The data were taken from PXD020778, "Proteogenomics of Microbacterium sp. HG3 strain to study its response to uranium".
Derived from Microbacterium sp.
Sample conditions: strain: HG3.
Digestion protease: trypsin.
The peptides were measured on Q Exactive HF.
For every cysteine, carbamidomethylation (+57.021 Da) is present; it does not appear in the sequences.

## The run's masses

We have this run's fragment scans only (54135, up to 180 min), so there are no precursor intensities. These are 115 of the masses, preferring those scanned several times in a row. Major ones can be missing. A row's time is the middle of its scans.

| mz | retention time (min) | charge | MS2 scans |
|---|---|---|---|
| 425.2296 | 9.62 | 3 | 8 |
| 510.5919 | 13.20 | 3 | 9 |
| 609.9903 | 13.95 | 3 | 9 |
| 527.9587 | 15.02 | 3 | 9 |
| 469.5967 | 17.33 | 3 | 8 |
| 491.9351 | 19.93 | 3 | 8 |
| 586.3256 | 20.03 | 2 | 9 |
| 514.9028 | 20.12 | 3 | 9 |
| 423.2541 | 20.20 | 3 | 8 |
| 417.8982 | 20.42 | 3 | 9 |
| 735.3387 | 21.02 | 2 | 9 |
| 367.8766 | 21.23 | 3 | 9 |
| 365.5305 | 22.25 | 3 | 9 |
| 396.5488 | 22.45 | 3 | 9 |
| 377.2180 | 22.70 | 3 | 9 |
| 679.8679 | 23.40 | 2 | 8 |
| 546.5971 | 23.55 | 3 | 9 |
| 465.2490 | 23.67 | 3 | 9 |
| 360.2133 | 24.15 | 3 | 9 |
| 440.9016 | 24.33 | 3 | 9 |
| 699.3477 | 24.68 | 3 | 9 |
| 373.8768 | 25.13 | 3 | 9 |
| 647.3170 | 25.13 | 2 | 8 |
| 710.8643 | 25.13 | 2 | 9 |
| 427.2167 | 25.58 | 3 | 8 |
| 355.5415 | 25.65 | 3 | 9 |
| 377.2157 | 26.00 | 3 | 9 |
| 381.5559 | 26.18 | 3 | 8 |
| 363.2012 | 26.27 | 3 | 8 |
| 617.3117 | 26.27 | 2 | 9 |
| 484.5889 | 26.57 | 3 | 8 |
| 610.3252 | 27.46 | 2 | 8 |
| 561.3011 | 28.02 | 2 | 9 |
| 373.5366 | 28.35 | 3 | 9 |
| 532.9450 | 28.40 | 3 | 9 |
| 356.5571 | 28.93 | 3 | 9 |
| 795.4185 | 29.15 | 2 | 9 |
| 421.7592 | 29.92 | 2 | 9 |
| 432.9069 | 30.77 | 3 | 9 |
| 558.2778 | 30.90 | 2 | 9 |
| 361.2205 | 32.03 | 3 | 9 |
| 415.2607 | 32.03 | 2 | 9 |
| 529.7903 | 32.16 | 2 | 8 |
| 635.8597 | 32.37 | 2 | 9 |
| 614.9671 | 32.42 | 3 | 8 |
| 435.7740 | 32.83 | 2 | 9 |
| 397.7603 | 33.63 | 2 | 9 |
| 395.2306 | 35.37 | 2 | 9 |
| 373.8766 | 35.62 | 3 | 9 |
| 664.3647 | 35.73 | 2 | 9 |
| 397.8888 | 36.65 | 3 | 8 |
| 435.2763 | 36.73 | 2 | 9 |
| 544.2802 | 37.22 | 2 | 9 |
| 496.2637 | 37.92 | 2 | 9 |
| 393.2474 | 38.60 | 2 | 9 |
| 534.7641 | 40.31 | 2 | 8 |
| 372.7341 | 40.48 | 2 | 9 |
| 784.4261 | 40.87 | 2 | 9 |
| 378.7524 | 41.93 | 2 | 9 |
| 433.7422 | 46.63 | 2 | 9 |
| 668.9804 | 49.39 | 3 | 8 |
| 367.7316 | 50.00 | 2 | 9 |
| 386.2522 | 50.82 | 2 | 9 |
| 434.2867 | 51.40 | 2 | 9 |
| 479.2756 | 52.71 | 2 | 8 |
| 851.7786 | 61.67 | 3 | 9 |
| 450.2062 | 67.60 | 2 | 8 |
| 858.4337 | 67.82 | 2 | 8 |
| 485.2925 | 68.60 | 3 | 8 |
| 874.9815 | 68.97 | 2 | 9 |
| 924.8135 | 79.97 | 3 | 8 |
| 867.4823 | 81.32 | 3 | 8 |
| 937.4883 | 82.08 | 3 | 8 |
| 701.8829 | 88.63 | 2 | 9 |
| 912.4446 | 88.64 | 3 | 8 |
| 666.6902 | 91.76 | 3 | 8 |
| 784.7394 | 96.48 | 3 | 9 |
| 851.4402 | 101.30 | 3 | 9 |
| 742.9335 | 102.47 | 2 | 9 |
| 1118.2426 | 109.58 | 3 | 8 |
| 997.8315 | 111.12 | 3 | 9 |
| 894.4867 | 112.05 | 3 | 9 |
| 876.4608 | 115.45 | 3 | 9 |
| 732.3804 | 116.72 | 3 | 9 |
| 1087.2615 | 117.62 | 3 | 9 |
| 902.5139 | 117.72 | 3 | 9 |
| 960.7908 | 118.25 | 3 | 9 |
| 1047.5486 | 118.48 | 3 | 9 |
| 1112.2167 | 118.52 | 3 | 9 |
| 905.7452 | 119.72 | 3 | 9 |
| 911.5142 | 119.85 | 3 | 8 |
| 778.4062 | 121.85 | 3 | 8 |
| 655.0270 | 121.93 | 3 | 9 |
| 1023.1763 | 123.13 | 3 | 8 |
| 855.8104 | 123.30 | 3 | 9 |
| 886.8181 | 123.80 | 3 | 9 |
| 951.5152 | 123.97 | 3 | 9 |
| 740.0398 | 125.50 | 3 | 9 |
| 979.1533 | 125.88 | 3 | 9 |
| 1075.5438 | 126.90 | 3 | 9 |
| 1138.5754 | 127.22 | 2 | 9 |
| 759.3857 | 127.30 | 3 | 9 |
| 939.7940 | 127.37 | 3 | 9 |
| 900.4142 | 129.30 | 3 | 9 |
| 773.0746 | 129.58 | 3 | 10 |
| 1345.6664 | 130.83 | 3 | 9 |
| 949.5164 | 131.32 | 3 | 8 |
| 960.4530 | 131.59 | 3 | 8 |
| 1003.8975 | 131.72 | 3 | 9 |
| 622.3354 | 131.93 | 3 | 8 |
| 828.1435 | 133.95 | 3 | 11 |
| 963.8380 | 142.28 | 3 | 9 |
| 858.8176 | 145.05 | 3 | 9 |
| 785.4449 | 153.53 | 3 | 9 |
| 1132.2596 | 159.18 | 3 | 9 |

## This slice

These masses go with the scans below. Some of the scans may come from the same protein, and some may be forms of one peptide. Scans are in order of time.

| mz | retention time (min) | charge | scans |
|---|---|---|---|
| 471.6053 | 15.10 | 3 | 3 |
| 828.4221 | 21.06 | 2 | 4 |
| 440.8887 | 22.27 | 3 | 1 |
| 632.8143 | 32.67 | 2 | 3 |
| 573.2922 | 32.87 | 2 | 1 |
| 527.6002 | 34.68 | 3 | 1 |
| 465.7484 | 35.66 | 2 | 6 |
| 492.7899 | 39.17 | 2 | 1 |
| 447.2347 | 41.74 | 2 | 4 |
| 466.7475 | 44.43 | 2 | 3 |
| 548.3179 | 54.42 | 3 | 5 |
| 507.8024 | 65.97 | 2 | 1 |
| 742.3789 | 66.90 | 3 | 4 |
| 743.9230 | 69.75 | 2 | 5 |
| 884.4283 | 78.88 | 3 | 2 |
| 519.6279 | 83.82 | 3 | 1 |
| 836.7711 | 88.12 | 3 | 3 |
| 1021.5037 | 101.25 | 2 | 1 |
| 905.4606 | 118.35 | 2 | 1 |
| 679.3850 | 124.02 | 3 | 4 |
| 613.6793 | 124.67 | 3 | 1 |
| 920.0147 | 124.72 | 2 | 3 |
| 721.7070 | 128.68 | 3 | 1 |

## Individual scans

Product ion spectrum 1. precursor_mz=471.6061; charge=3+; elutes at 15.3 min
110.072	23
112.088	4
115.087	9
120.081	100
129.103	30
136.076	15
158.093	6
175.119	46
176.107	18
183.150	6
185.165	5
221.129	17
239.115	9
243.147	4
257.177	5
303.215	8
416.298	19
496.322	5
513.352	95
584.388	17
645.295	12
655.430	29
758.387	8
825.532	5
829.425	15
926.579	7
Proposed peptides:
* FTTHTGIAAPLKR (99%)
Source protein: 3-isopropylmalate dehydratase small subunit (leuD, A0ACD4B1Q0, Microbacterium maritypicum)
Assignments: 120.081 = F immonium; 513.352 = y4; 175.119 = y1; 655.430 = y6; 110.072 = H immonium; 416.298 = y3; 584.388 = y5; 221.129 = a2; 829.425 = b8; 645.295 = b6; 239.115 = internal TH; 758.387 = b7; 303.215 = y2; 926.579 = y9; 158.093 = y1-NH3; 825.532 = y8; 496.322 = y4-NH3; 257.177 = y4²⁺; 112.088 = R-NH3 immonium

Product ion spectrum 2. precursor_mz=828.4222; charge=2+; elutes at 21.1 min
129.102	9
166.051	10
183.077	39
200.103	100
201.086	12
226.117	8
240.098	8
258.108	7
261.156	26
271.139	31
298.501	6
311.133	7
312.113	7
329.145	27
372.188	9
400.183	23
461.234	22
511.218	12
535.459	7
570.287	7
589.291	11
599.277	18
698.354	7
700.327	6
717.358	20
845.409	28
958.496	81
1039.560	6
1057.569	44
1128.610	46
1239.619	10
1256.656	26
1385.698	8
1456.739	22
Proposed peptides:
* AQAEQAVLQQQAENK (99%)
Assignments: 200.103 = b2; 958.496 = y8; 1128.610 = y10; 1057.569 = y9; 183.077 = b2-NH3; 271.139 = b3; 845.409 = y7; 329.145 = internal QAE; 1256.656 = y11; 261.156 = y2; 400.183 = b4; 1456.739 = y13; 461.234 = y4; 717.358 = y6; 599.277 = b6; 201.086 = internal AE; 511.218 = b5-NH3; 589.291 = y5; 1239.619 = y11-NH3; 129.102 = y1-H2O; 372.188 = y3-H2O; 1385.698 = y12; 240.098 = internal EQ-H2O; 698.354 = b7; 258.108 = internal EQ; 311.133 = internal QAE-H2O; 700.327 = y6-NH3; 1039.560 = y9-H2O

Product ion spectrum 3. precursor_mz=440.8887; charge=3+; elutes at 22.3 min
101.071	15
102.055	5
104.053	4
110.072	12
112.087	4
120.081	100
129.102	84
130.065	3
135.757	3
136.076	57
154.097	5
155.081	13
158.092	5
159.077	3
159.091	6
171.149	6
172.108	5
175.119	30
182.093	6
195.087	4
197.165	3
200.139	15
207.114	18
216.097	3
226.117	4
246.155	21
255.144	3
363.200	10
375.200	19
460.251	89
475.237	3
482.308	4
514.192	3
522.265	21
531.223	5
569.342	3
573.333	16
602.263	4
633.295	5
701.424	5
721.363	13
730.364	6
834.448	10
Proposed peptides:
* NEDKIAQFEAR (99%)
Source protein: 3-isopropylmalate dehydratase small subunit (leuD, A0ACD4B1Q0, Microbacterium maritypicum)
Assignments: 120.081 = F immonium; 175.119 = y1; 522.265 = y4; 246.155 = y2; 375.200 = y3; 101.071 = Q immonium; 721.363 = y6; 834.448 = y7; 102.055 = E immonium; 633.295 = y5-NH3; 158.092 = y1-NH3; 112.087 = R-NH3 immonium; 216.097 = a2

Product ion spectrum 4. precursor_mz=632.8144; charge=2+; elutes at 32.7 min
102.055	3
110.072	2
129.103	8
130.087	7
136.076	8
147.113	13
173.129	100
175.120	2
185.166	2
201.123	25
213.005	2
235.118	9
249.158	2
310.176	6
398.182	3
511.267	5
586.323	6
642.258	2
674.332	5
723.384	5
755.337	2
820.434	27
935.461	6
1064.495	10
Proposed peptides:
* SLEDPHYLYK (99%)
Assignments: 173.129 = a2; 820.434 = y6; 201.123 = b2; 147.113 = y1; 1064.495 = y8; 235.118 = internal PH; 136.076 = Y immonium; 129.103 = y1-H2O; 130.087 = y1-NH3; 586.323 = y4; 935.461 = y7; 310.176 = y2; 511.267 = internal PHYL; 723.384 = y5; 674.332 = internal PHYLY; 102.055 = E immonium; 398.182 = internal PHY; 110.072 = H immonium

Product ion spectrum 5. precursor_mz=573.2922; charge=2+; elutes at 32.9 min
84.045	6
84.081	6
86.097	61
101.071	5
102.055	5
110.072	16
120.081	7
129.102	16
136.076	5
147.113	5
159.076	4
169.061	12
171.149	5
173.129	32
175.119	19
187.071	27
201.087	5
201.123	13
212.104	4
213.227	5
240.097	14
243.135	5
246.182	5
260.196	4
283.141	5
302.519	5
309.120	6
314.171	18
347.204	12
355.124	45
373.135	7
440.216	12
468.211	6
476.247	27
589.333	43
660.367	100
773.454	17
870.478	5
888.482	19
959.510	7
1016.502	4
Proposed peptides:
* EGADIAIETAR (99%)
Source protein: Kojibiose phosphorylase (MLI01_04840, A0A4Y4B456, Microbacterium maritypicum)
Assignments: 660.367 = y6; 86.097 = L/I immonium; 355.124 = b4-H2O; 589.333 = y5; 187.071 = b2; 476.247 = y4; 175.119 = y1; 888.482 = y8; 314.171 = internal AIE; 773.454 = y7; 240.097 = b3-H2O; 347.204 = y3; 169.061 = b2-H2O; 373.135 = b4; 959.510 = y9; 468.211 = b5-H2O; 84.045 = E-H2O immonium; 102.055 = a1; 870.478 = y8-H2O; 243.135 = internal IE; 159.076 = a2

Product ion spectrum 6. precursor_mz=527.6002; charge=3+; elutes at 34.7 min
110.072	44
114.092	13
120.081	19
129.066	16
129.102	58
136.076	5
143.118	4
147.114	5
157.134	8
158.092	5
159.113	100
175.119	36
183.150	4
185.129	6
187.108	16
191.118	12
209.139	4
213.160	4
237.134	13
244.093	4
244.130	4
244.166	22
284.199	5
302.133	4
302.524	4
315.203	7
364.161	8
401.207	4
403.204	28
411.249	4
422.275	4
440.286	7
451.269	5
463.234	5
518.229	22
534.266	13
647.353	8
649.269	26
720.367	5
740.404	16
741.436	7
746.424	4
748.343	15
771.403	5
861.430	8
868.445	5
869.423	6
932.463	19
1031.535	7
Proposed peptides:
* SVPEHVAIVMDGNGR (99%)
Source protein: a variant or close relative of Isoprenyl transferase (PWF71_07220, A0AAJ5VDY4, Microbacterium maritypicum)
Assignments: 159.113 = a2; 110.072 = H immonium; 175.119 = y1; 403.204 = y4; 649.269 = y6; 518.229 = y5; 932.463 = y9; 187.108 = b2; 748.343 = y7; 534.266 = internal PEHVA; 237.134 = internal HV; 647.353 = internal PEHVAI; 157.134 = internal AI-CO; 364.161 = internal PEH; 861.430 = y8; 1031.535 = y10; 185.129 = internal AI; 720.367 = b7; 463.234 = internal VPEH; 158.092 = y1-NH3; 284.199 = internal VAI; 213.160 = internal IV; 209.139 = internal HV-CO

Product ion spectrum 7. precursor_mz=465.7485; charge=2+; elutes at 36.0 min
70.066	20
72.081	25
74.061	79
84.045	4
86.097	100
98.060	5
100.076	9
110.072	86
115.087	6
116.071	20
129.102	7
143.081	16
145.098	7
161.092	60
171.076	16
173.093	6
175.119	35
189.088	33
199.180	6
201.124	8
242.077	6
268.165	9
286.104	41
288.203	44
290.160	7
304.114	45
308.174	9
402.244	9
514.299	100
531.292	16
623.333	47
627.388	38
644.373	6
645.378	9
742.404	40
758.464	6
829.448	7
Proposed peptides:
* TSDLPELR (99%)
Source protein: Response regulator transcription factor (F6W70_14955, A0AAD3X1P4, Microbacterium maritypicum)
Assignments: 86.097 = L/I immonium; 514.299 = y4; 74.061 = a1; 161.092 = a2; 304.114 = b3; 288.203 = y2; 286.104 = b3-H2O; 742.404 = y6; 627.388 = y5; 175.119 = y1; 189.088 = b2; 70.066 = P immonium; 171.076 = b2-H2O; 829.448 = y7; 84.045 = E-H2O immonium

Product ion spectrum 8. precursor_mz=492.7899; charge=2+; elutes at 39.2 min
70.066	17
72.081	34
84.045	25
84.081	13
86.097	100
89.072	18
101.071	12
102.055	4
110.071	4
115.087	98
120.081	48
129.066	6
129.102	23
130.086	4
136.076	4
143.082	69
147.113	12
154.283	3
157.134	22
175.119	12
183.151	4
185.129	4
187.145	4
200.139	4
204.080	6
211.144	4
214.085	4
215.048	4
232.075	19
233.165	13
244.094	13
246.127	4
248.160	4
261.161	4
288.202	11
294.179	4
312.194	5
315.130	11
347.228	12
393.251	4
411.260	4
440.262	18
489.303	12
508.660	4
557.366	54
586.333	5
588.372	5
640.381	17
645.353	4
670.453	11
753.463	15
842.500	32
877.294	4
Proposed peptides:
* AAGDIPLTVK (99%)
Assignments: 86.097 = L/I immonium; 115.087 = a2; 143.082 = b2; 557.366 = y5; 72.081 = V immonium; 842.500 = y8; 129.102 = y1-H2O; 70.066 = P immonium; 244.094 = internal AGD; 84.081 = K-NH3 immonium; 147.113 = y1; 101.071 = internal AG-CO; 347.228 = y3; 670.453 = y6; 315.130 = b4; 129.066 = internal AG; 312.194 = internal PLT; 411.260 = internal PLTV; 183.151 = internal IP-CO; 211.144 = internal IP; 294.179 = internal PLT-H2O; 130.086 = y1-NH3

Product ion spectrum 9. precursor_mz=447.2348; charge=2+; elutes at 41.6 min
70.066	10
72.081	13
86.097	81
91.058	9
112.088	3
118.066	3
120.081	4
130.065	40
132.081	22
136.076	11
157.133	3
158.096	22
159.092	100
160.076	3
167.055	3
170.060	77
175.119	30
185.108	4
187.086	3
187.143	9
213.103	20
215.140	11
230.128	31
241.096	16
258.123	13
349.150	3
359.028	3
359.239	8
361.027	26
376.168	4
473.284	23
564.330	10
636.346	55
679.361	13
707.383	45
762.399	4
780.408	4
Proposed peptides:
* WAYNALR (99%)
Source protein: Kojibiose phosphorylase (MLI01_04840, A0A4Y4B456, Microbacterium maritypicum)
Assignments: 159.092 = W immonium; 86.097 = L/I immonium; 636.346 = y5; 707.383 = y6; 230.128 = a2; 175.119 = y1; 473.284 = y4; 258.123 = b2; 136.076 = Y immonium; 359.239 = y3; 349.150 = internal AYN; 112.088 = R-NH3 immonium

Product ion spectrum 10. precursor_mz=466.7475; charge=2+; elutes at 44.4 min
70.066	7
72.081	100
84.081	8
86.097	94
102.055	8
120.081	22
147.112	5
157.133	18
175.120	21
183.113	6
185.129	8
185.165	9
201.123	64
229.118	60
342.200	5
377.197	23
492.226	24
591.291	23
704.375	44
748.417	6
Proposed peptides:
* VELVDAMR (70%)
* VEIVDAMR (30%)
I/L variants: identical fragment masses.
Source protein: Isoprenyl transferase (PWF71_07220, A0AAJ5VDY4, Microbacterium maritypicum)
Assignments (first sequence): 72.081 = V immonium; 86.097 = L/I immonium; 201.123 = a2; 229.118 = b2; 704.375 = y6; 492.226 = y4; 377.197 = y3; 591.291 = y5; 175.120 = y1; 102.055 = E immonium; 342.200 = b3

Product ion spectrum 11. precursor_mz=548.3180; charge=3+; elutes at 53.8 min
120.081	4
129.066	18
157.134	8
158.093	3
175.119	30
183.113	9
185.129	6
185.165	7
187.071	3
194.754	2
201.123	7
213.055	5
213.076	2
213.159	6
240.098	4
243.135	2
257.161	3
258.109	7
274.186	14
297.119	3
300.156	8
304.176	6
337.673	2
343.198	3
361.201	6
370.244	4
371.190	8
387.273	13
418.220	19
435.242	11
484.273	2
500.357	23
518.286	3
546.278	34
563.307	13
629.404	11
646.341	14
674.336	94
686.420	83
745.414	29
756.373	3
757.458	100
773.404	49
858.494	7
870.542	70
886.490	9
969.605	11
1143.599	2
Proposed peptides:
* RFGGQQVLAGEIIVR (99%)
Source protein: 50S ribosomal protein L27 (rpmA, A0ACD4B9R4, Microbacterium maritypicum)
Assignments: 757.458 = y7; 674.336 = b6; 686.420 = y6; 870.542 = y8; 773.404 = b7; 546.278 = b5; 175.119 = y1; 745.414 = a7; 500.357 = y4; 418.220 = b4; 129.066 = internal AG; 646.341 = a6; 274.186 = y2; 387.273 = y3; 629.404 = y5; 969.605 = y9; 886.490 = b8; 300.156 = internal GEI; 371.190 = internal LAGE; 157.134 = internal LA-CO; 858.494 = a8; 185.165 = internal VL-CO; 258.109 = internal AGE; 304.176 = b2; 361.201 = b3; 185.129 = internal LA; 213.159 = internal VL; 370.244 = y3-NH3; 240.098 = internal AGE-H2O; 120.081 = F immonium; 257.161 = y2-NH3; 187.071 = internal GE; 518.286 = a5; 158.093 = y1-NH3; 756.373 = b7-NH3; 1143.599 = b11; 243.135 = internal EI; 337.673 = b6²⁺

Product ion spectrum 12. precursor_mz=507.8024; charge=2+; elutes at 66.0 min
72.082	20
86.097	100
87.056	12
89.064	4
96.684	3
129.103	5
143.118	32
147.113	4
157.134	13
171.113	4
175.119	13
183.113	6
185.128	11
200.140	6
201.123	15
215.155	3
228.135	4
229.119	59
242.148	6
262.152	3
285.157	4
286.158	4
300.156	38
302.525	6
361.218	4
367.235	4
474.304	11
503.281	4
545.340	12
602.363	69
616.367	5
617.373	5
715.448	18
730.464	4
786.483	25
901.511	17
Proposed peptides:
* LDALGALVSR (99%)
Assignments: 86.097 = L/I immonium; 602.363 = y6; 229.119 = b2; 300.156 = b3; 143.118 = internal LG-CO; 786.483 = y8; 72.082 = V immonium; 715.448 = y7; 901.511 = y9; 201.123 = a2; 157.134 = internal AL-CO; 175.119 = y1; 545.340 = y5; 185.128 = internal AL; 474.304 = y4; 242.148 = internal ALG; 361.218 = y3; 171.113 = internal LG; 262.152 = y2

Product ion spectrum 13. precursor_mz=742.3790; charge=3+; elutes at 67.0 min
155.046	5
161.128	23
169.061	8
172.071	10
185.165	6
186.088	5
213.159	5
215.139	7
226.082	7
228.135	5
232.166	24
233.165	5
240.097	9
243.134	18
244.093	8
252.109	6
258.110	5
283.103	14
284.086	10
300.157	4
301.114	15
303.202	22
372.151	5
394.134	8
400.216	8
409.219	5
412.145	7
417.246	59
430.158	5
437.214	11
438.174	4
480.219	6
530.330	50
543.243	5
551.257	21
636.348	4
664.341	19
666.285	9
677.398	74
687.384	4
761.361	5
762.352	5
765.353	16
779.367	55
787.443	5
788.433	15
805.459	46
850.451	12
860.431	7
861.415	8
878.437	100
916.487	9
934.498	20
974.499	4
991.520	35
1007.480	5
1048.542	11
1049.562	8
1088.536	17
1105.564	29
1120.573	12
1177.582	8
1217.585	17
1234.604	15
Proposed peptides:
* LEAAGDDIGALAHAYRAFAHR (30%)
Assignments: 991.520 = y8; 243.134 = b2; 1234.604 = b13; 215.139 = a2; 974.499 = y8-NH3

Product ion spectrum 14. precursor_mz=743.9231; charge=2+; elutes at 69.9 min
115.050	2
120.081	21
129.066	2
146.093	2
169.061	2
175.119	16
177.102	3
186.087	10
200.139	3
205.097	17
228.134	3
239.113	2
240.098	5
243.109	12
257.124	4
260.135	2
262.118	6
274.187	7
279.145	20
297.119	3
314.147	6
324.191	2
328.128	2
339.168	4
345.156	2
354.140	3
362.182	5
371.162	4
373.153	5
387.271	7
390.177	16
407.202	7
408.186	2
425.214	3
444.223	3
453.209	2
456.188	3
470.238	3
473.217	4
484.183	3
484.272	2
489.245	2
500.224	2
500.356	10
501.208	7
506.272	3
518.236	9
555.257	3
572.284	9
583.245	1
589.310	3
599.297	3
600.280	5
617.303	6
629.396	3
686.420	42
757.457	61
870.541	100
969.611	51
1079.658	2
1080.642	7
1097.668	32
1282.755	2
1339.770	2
Compared with scan 11, this peptide measures about 156.10 Da lighter. Recurring here: scan 11's y2, y3, y4, y5, y6, y7, y8 and y9. Moved by the same mass: scan 11's b3 to 205.097 (b2 here), b4 to 262.118 (b3 here), b5 to 390.177 (b4 here), b6 to 518.236 (b5 here), b7 to 617.303 (b6 here).
Proposed peptides:
* FGGQQVLAGEIIVR (99%)
Source protein: 50S ribosomal protein L27 (rpmA, A0ACD4B9R4, Microbacterium maritypicum)
Assignments: 870.541 = y8; 757.457 = y7; 969.611 = y9; 686.420 = y6; 1097.668 = y10; 120.081 = F immonium; 205.097 = b2; 390.177 = b4; 175.119 = y1; 243.109 = internal GGQ; 500.356 = y4; 186.087 = internal GQ; 518.236 = b5; 501.208 = b5-NH3; 274.187 = y2; 1080.642 = y10-NH3; 387.271 = y3; 617.303 = b6; 314.147 = internal GQQ; 262.118 = b3; 600.280 = b6-NH3; 362.182 = a4; 373.153 = b4-NH3; 257.124 = internal QQ; 177.102 = a2; 228.134 = internal QV; 629.396 = y5; 589.310 = a6; 200.139 = internal QV-CO; 599.297 = b6-H2O; 115.050 = internal GG; 500.224 = b5-H2O; 129.066 = internal AG; 1339.770 = y13; 1079.658 = y10-H2O; 1282.755 = y12

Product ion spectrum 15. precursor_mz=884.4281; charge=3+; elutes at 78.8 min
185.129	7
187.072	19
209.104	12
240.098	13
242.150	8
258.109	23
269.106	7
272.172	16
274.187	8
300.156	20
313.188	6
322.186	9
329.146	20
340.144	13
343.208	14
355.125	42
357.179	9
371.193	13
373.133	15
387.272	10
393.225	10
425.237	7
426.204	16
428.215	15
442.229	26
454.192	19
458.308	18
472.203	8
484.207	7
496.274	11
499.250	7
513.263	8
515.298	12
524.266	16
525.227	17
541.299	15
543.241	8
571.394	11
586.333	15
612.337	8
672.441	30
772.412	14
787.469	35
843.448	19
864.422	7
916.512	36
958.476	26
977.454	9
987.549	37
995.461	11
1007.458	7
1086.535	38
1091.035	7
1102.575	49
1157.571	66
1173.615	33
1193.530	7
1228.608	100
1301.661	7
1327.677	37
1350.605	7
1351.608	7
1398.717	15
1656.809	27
Proposed peptides:
* EGADVAIAHMPEEQADAEDTLALVR (99%)
Assignments: 1102.575 = y10; 355.125 = b4-H2O; 987.549 = y9; 916.512 = y8; 787.469 = y7; 1173.615 = y11; 672.441 = y6; 1656.809 = y15; 258.109 = b3; 329.146 = internal EQA; 187.072 = b2; 454.192 = b5-H2O; 458.308 = y4; 525.227 = b6-H2O; 373.133 = b4; 340.144 = internal AHM; 240.098 = b3-H2O; 209.104 = internal AH; 995.461 = b10; 571.394 = y5; 393.225 = internal AIAH; 387.272 = y3; 322.186 = internal IAH; 977.454 = b10-H2O; 357.179 = internal ADVA; 274.187 = y2; 472.203 = b5; 543.241 = b6; 269.106 = internal HM; 185.129 = internal AI; 864.422 = b9; 1301.661 = y12; 484.207 = internal PEEQ; 1351.608 = b13 M+1; 1350.605 = b13

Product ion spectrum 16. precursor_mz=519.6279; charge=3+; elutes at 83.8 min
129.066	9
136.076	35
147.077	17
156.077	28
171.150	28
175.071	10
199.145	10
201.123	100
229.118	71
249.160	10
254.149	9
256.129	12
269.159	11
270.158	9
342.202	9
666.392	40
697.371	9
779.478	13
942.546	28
Proposed peptides:
* SSVVELYISYLRK (90%)
Source protein: Response regulator transcription factor (F6W70_14955, A0AAD3X1P4, Microbacterium maritypicum)
Assignments: 666.392 = y5; 136.076 = Y immonium; 942.546 = y7; 147.077 = a2; 779.478 = y6; 256.129 = b3-H2O; 175.071 = b2; 342.202 = internal VEL; 697.371 = b12-NH3²⁺

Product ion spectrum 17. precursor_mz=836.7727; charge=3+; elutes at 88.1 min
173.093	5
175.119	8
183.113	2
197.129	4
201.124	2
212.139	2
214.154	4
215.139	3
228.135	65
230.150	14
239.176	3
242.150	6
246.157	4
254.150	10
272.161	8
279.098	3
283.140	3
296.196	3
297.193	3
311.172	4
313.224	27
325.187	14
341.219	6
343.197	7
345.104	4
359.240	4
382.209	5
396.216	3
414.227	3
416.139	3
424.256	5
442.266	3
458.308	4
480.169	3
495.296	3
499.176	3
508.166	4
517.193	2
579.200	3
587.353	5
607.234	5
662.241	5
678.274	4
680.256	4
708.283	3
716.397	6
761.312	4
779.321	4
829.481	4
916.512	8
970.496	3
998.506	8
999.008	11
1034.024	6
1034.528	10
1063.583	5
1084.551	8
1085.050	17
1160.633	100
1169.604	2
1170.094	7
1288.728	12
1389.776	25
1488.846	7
Proposed peptides:
* VAGLTAGGDDYVTKPFSLEEVIAR (99%)
Source protein: Response regulator transcription factor (F6W70_14955, A0AAD3X1P4, Microbacterium maritypicum)
Assignments: 1160.633 = y10; 228.135 = b3; 313.224 = a4; 1389.776 = y12; 1085.050 = y20²⁺ M+1; 230.150 = internal TK; 1288.728 = y11; 999.008 = y18²⁺ M+1; 254.150 = internal GLT-H2O; 1034.528 = y19²⁺ M+1; 1084.551 = y20²⁺; 272.161 = internal GLT; 998.506 = y18²⁺; 916.512 = y8; 175.119 = y1; 1488.846 = y13; 343.197 = internal AGLT; 1034.024 = y19²⁺; 242.150 = internal AGL; 716.397 = y6; 341.219 = b4; 1063.583 = y9; 587.353 = y5; 424.256 = b5-H2O; 173.093 = internal TA; 345.104 = internal GGDD; 458.308 = y4; 246.157 = y2; 197.129 = internal LT-H2O; 359.240 = y3; 829.481 = y7; 495.296 = b6-H2O; 279.098 = internal DY; 215.139 = internal LT; 442.266 = b5; 201.124 = internal VT; 1169.604 = y22²⁺; 183.113 = internal VT-H2O; 212.139 = internal TK-H2O

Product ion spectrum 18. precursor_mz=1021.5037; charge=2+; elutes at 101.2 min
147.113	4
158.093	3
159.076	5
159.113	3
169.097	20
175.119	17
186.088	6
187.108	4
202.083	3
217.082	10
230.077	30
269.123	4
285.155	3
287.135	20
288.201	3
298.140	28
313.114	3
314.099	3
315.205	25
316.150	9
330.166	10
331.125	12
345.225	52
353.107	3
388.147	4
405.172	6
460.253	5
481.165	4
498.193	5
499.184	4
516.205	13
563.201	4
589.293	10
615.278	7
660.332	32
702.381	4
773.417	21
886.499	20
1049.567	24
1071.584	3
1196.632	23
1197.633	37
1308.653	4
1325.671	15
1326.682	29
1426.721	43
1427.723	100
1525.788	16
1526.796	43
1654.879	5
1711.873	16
Proposed peptides: no confident match
Some peaks fit a peptide that may have been co-isolated: NDTGQVTEFYLLAEDGLR/2 at m/z 1021.00, with 175.119 = y1; 230.077 = b2; 288.201 = y2; 331.125 = b3; 345.225 = y3; 388.147 = b4; 460.253 = y4; 516.205 = b5; 589.293 = y5; 660.332 = y6; 773.417 = y7; 886.499 = y8; 1049.567 = y9; 1196.632 = y10; 1325.671 = y11; 1426.721 = y12; 1525.788 = y13

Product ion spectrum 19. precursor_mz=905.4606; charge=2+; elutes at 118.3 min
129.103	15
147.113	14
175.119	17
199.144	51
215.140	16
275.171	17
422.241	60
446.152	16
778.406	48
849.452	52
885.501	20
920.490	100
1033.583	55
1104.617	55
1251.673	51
Proposed peptides:
* GGDDTLFALAAGAVQ(deam)FGAK (95%)
Source protein: 50S ribosomal protein L27 (rpmA, A0ACD4B9R4, Microbacterium maritypicum)
Assignments: 920.490 = y10; 422.241 = y4; 1104.617 = y12; 1033.583 = y11; 849.452 = y9; 1251.673 = y13; 778.406 = y8; 275.171 = y3; 215.140 = internal TL; 446.152 = b5; 129.103 = y1-H2O; 147.113 = y1

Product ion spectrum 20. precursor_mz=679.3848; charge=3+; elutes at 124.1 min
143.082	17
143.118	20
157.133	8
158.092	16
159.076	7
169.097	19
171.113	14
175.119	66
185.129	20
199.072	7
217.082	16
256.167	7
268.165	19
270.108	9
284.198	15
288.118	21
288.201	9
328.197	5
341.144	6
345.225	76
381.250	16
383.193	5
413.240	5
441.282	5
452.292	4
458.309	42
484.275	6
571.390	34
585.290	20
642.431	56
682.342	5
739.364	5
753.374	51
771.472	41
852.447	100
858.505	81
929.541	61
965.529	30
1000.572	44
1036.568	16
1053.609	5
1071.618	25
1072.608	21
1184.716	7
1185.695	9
Proposed peptides:
* LGIEGDPAVLAAASEALIGIR (99%)
Assignments: 852.447 = b9; 858.505 = y8; 345.225 = y3; 175.119 = y1; 929.541 = y9; 642.431 = y6; 753.374 = b8; 1000.572 = y10; 458.309 = y4; 771.472 = y7; 571.390 = y5; 965.529 = b10; 1071.618 = y11; 288.118 = internal ASE; 185.129 = internal LA; 585.290 = b6; 143.118 = a2; 268.165 = internal PAV; 169.097 = internal PA; 143.082 = internal AA; 158.092 = y1-NH3; 1036.568 = b11; 217.082 = internal SE; 381.250 = internal PAVL; 284.198 = b3; 171.113 = b2; 270.108 = internal GDP; 288.201 = y2; 157.133 = internal LA-CO; 199.072 = internal SE-H2O; 159.076 = internal AS; 256.167 = internal LAA; 341.144 = internal GDPA; 413.240 = b4; 441.282 = y4-NH3; 682.342 = b7; 328.197 = y3-NH3; 383.193 = internal DPAV; 1053.609 = y11-H2O

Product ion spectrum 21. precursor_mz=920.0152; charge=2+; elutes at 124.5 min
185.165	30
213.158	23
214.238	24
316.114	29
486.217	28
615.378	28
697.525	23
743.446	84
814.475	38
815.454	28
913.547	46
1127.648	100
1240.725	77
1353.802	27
Proposed peptides:
* AGEEVLLDVVAGAIQAGVK (90%)
Source protein: Isoprenyl transferase (PWF71_07220, A0AAJ5VDY4, Microbacterium maritypicum)
Assignments: 1127.648 = y12; 743.446 = y8; 1240.725 = y13; 913.547 = y10; 814.475 = y9; 185.165 = internal VL-CO; 316.114 = internal GEE; 486.217 = b5; 615.378 = y6; 1353.802 = y14; 213.158 = internal VL

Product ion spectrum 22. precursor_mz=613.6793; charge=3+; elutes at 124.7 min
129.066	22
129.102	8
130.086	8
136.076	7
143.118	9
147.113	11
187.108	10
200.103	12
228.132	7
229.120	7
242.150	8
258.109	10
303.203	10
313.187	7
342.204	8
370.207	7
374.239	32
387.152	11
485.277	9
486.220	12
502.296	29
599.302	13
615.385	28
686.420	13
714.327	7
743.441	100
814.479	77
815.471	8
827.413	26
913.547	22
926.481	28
Same neutral mass as scan 21, in a different charge state and at about the same time. The peaks in common include scan 21's b5, y6, y8, y9 and y10.
Proposed peptides:
* AGEEVLLDVVAGAIQAGVK (99%)
Source protein: Isoprenyl transferase (PWF71_07220, A0AAJ5VDY4, Microbacterium maritypicum)
Assignments: 743.441 = y8; 814.479 = y9; 374.239 = y4; 502.296 = y5; 926.481 = b9; 615.385 = y6; 827.413 = b8; 913.547 = y10; 129.066 = b2; 599.302 = b6; 686.420 = y7; 486.220 = b5; 200.103 = internal QA; 387.152 = b4; 147.113 = y1; 303.203 = y3; 258.109 = b3; 485.277 = y5-NH3; 130.086 = y1-NH3; 342.204 = internal EVL; 129.102 = y1-H2O; 242.150 = internal IQ; 370.207 = internal GAIQ; 313.187 = internal AIQ; 229.120 = internal EV

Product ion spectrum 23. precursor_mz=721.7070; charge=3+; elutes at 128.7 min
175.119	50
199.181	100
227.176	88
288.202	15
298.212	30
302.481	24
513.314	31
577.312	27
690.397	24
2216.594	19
Proposed peptides:
* ILAVDDEQM(ox)LTDLLAM(ox)ALR (90%)
Source protein: Response regulator transcription factor (F6W70_14955, A0AAD3X1P4, Microbacterium maritypicum)
Assignments: 199.181 = a2; 227.176 = b2; 175.119 = y1; 513.314 = y5-CH4SO; 298.212 = b3; 577.312 = y5; 690.397 = y6; 288.202 = y2

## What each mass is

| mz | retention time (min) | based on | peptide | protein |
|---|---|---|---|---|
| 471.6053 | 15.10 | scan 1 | FTTHTGIAAPLKR | leuD |
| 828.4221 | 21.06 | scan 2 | AQAEQAVLQQQAENK | - |
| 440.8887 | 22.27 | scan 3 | NEDKIAQFEAR | leuD |
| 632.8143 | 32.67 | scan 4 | SLEDPHYLYK | - |
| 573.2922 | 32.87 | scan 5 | EGADIAIETAR | Kojibiose phosphorylase (A0A4Y4B456) |
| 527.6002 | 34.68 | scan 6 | SVPEHVAIVMDGNGR | a variant or close relative of Isoprenyl transferase (A0AAJ5VDY4) |
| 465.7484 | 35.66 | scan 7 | TSDLPELR | Response regulator transcription factor (A0AAD3X1P4) |
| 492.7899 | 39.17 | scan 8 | AAGDIPLTVK | - |
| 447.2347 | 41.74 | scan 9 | WAYNALR | Kojibiose phosphorylase (A0A4Y4B456) |
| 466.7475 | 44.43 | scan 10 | VELVDAMR (I or L uncertain) | Isoprenyl transferase (A0AAJ5VDY4) |
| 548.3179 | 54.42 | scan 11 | RFGGQQVLAGEIIVR | rpmA |
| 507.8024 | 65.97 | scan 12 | LDALGALVSR | - |
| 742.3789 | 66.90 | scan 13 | LEAAGDDIGALAHAYRAFAHR (only a guess) | - |
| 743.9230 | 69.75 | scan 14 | FGGQQVLAGEIIVR | rpmA |
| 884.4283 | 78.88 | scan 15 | EGADVAIAHMPEEQADAEDTLALVR | - |
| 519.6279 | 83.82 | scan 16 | SSVVELYISYLRK | Response regulator transcription factor (A0AAD3X1P4) |
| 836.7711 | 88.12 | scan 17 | VAGLTAGGDDYVTKPFSLEEVIAR | Response regulator transcription factor (A0AAD3X1P4) |
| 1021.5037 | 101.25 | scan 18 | unlabelled | - |
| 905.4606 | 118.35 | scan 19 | GGDDTLFALAAGAVQ(deam)FGAK | rpmA |
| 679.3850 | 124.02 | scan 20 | LGIEGDPAVLAAASEALIGIR | - |
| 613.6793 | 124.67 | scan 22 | AGEEVLLDVVAGAIQAGVK | Isoprenyl transferase (A0AAJ5VDY4) |
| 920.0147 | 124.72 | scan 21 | AGEEVLLDVVAGAIQAGVK | Isoprenyl transferase (A0AAJ5VDY4) |
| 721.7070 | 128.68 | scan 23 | ILAVDDEQM(ox)LTDLLAM(ox)ALR | Response regulator transcription factor (A0AAD3X1P4) |

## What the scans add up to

- Scans 1 and 3: 2 peptides of 3-isopropylmalate dehydratase small subunit (leuD, A0ACD4B1Q0, Microbacterium maritypicum). These scans cover residues 4-16 and 176-186 of its 198 residues.
- Scans 5 and 9: 2 peptides of Kojibiose phosphorylase (MLI01_04840, A0A4Y4B456, Microbacterium maritypicum). These scans cover residues 388-394 and 464-474 of its 834 residues.
- Scans 6, 10, 21 and 22: 3 peptides of Isoprenyl transferase (PWF71_07220, A0AAJ5VDY4, Microbacterium maritypicum) or of its close relatives.
- Scans 7, 16, 17 and 23: 4 peptides of Response regulator transcription factor (F6W70_14955, A0AAD3X1P4, Microbacterium maritypicum). These scans cover residues 2-9, 18-36, 103-126 and 206-218 of its 242 residues.
- Scans 11, 14 and 19: 3 peptides of 50S ribosomal protein L27 (rpmA, A0ACD4B9R4, Microbacterium maritypicum). These scans cover residues 25-39 and 54-72 of its 85 residues.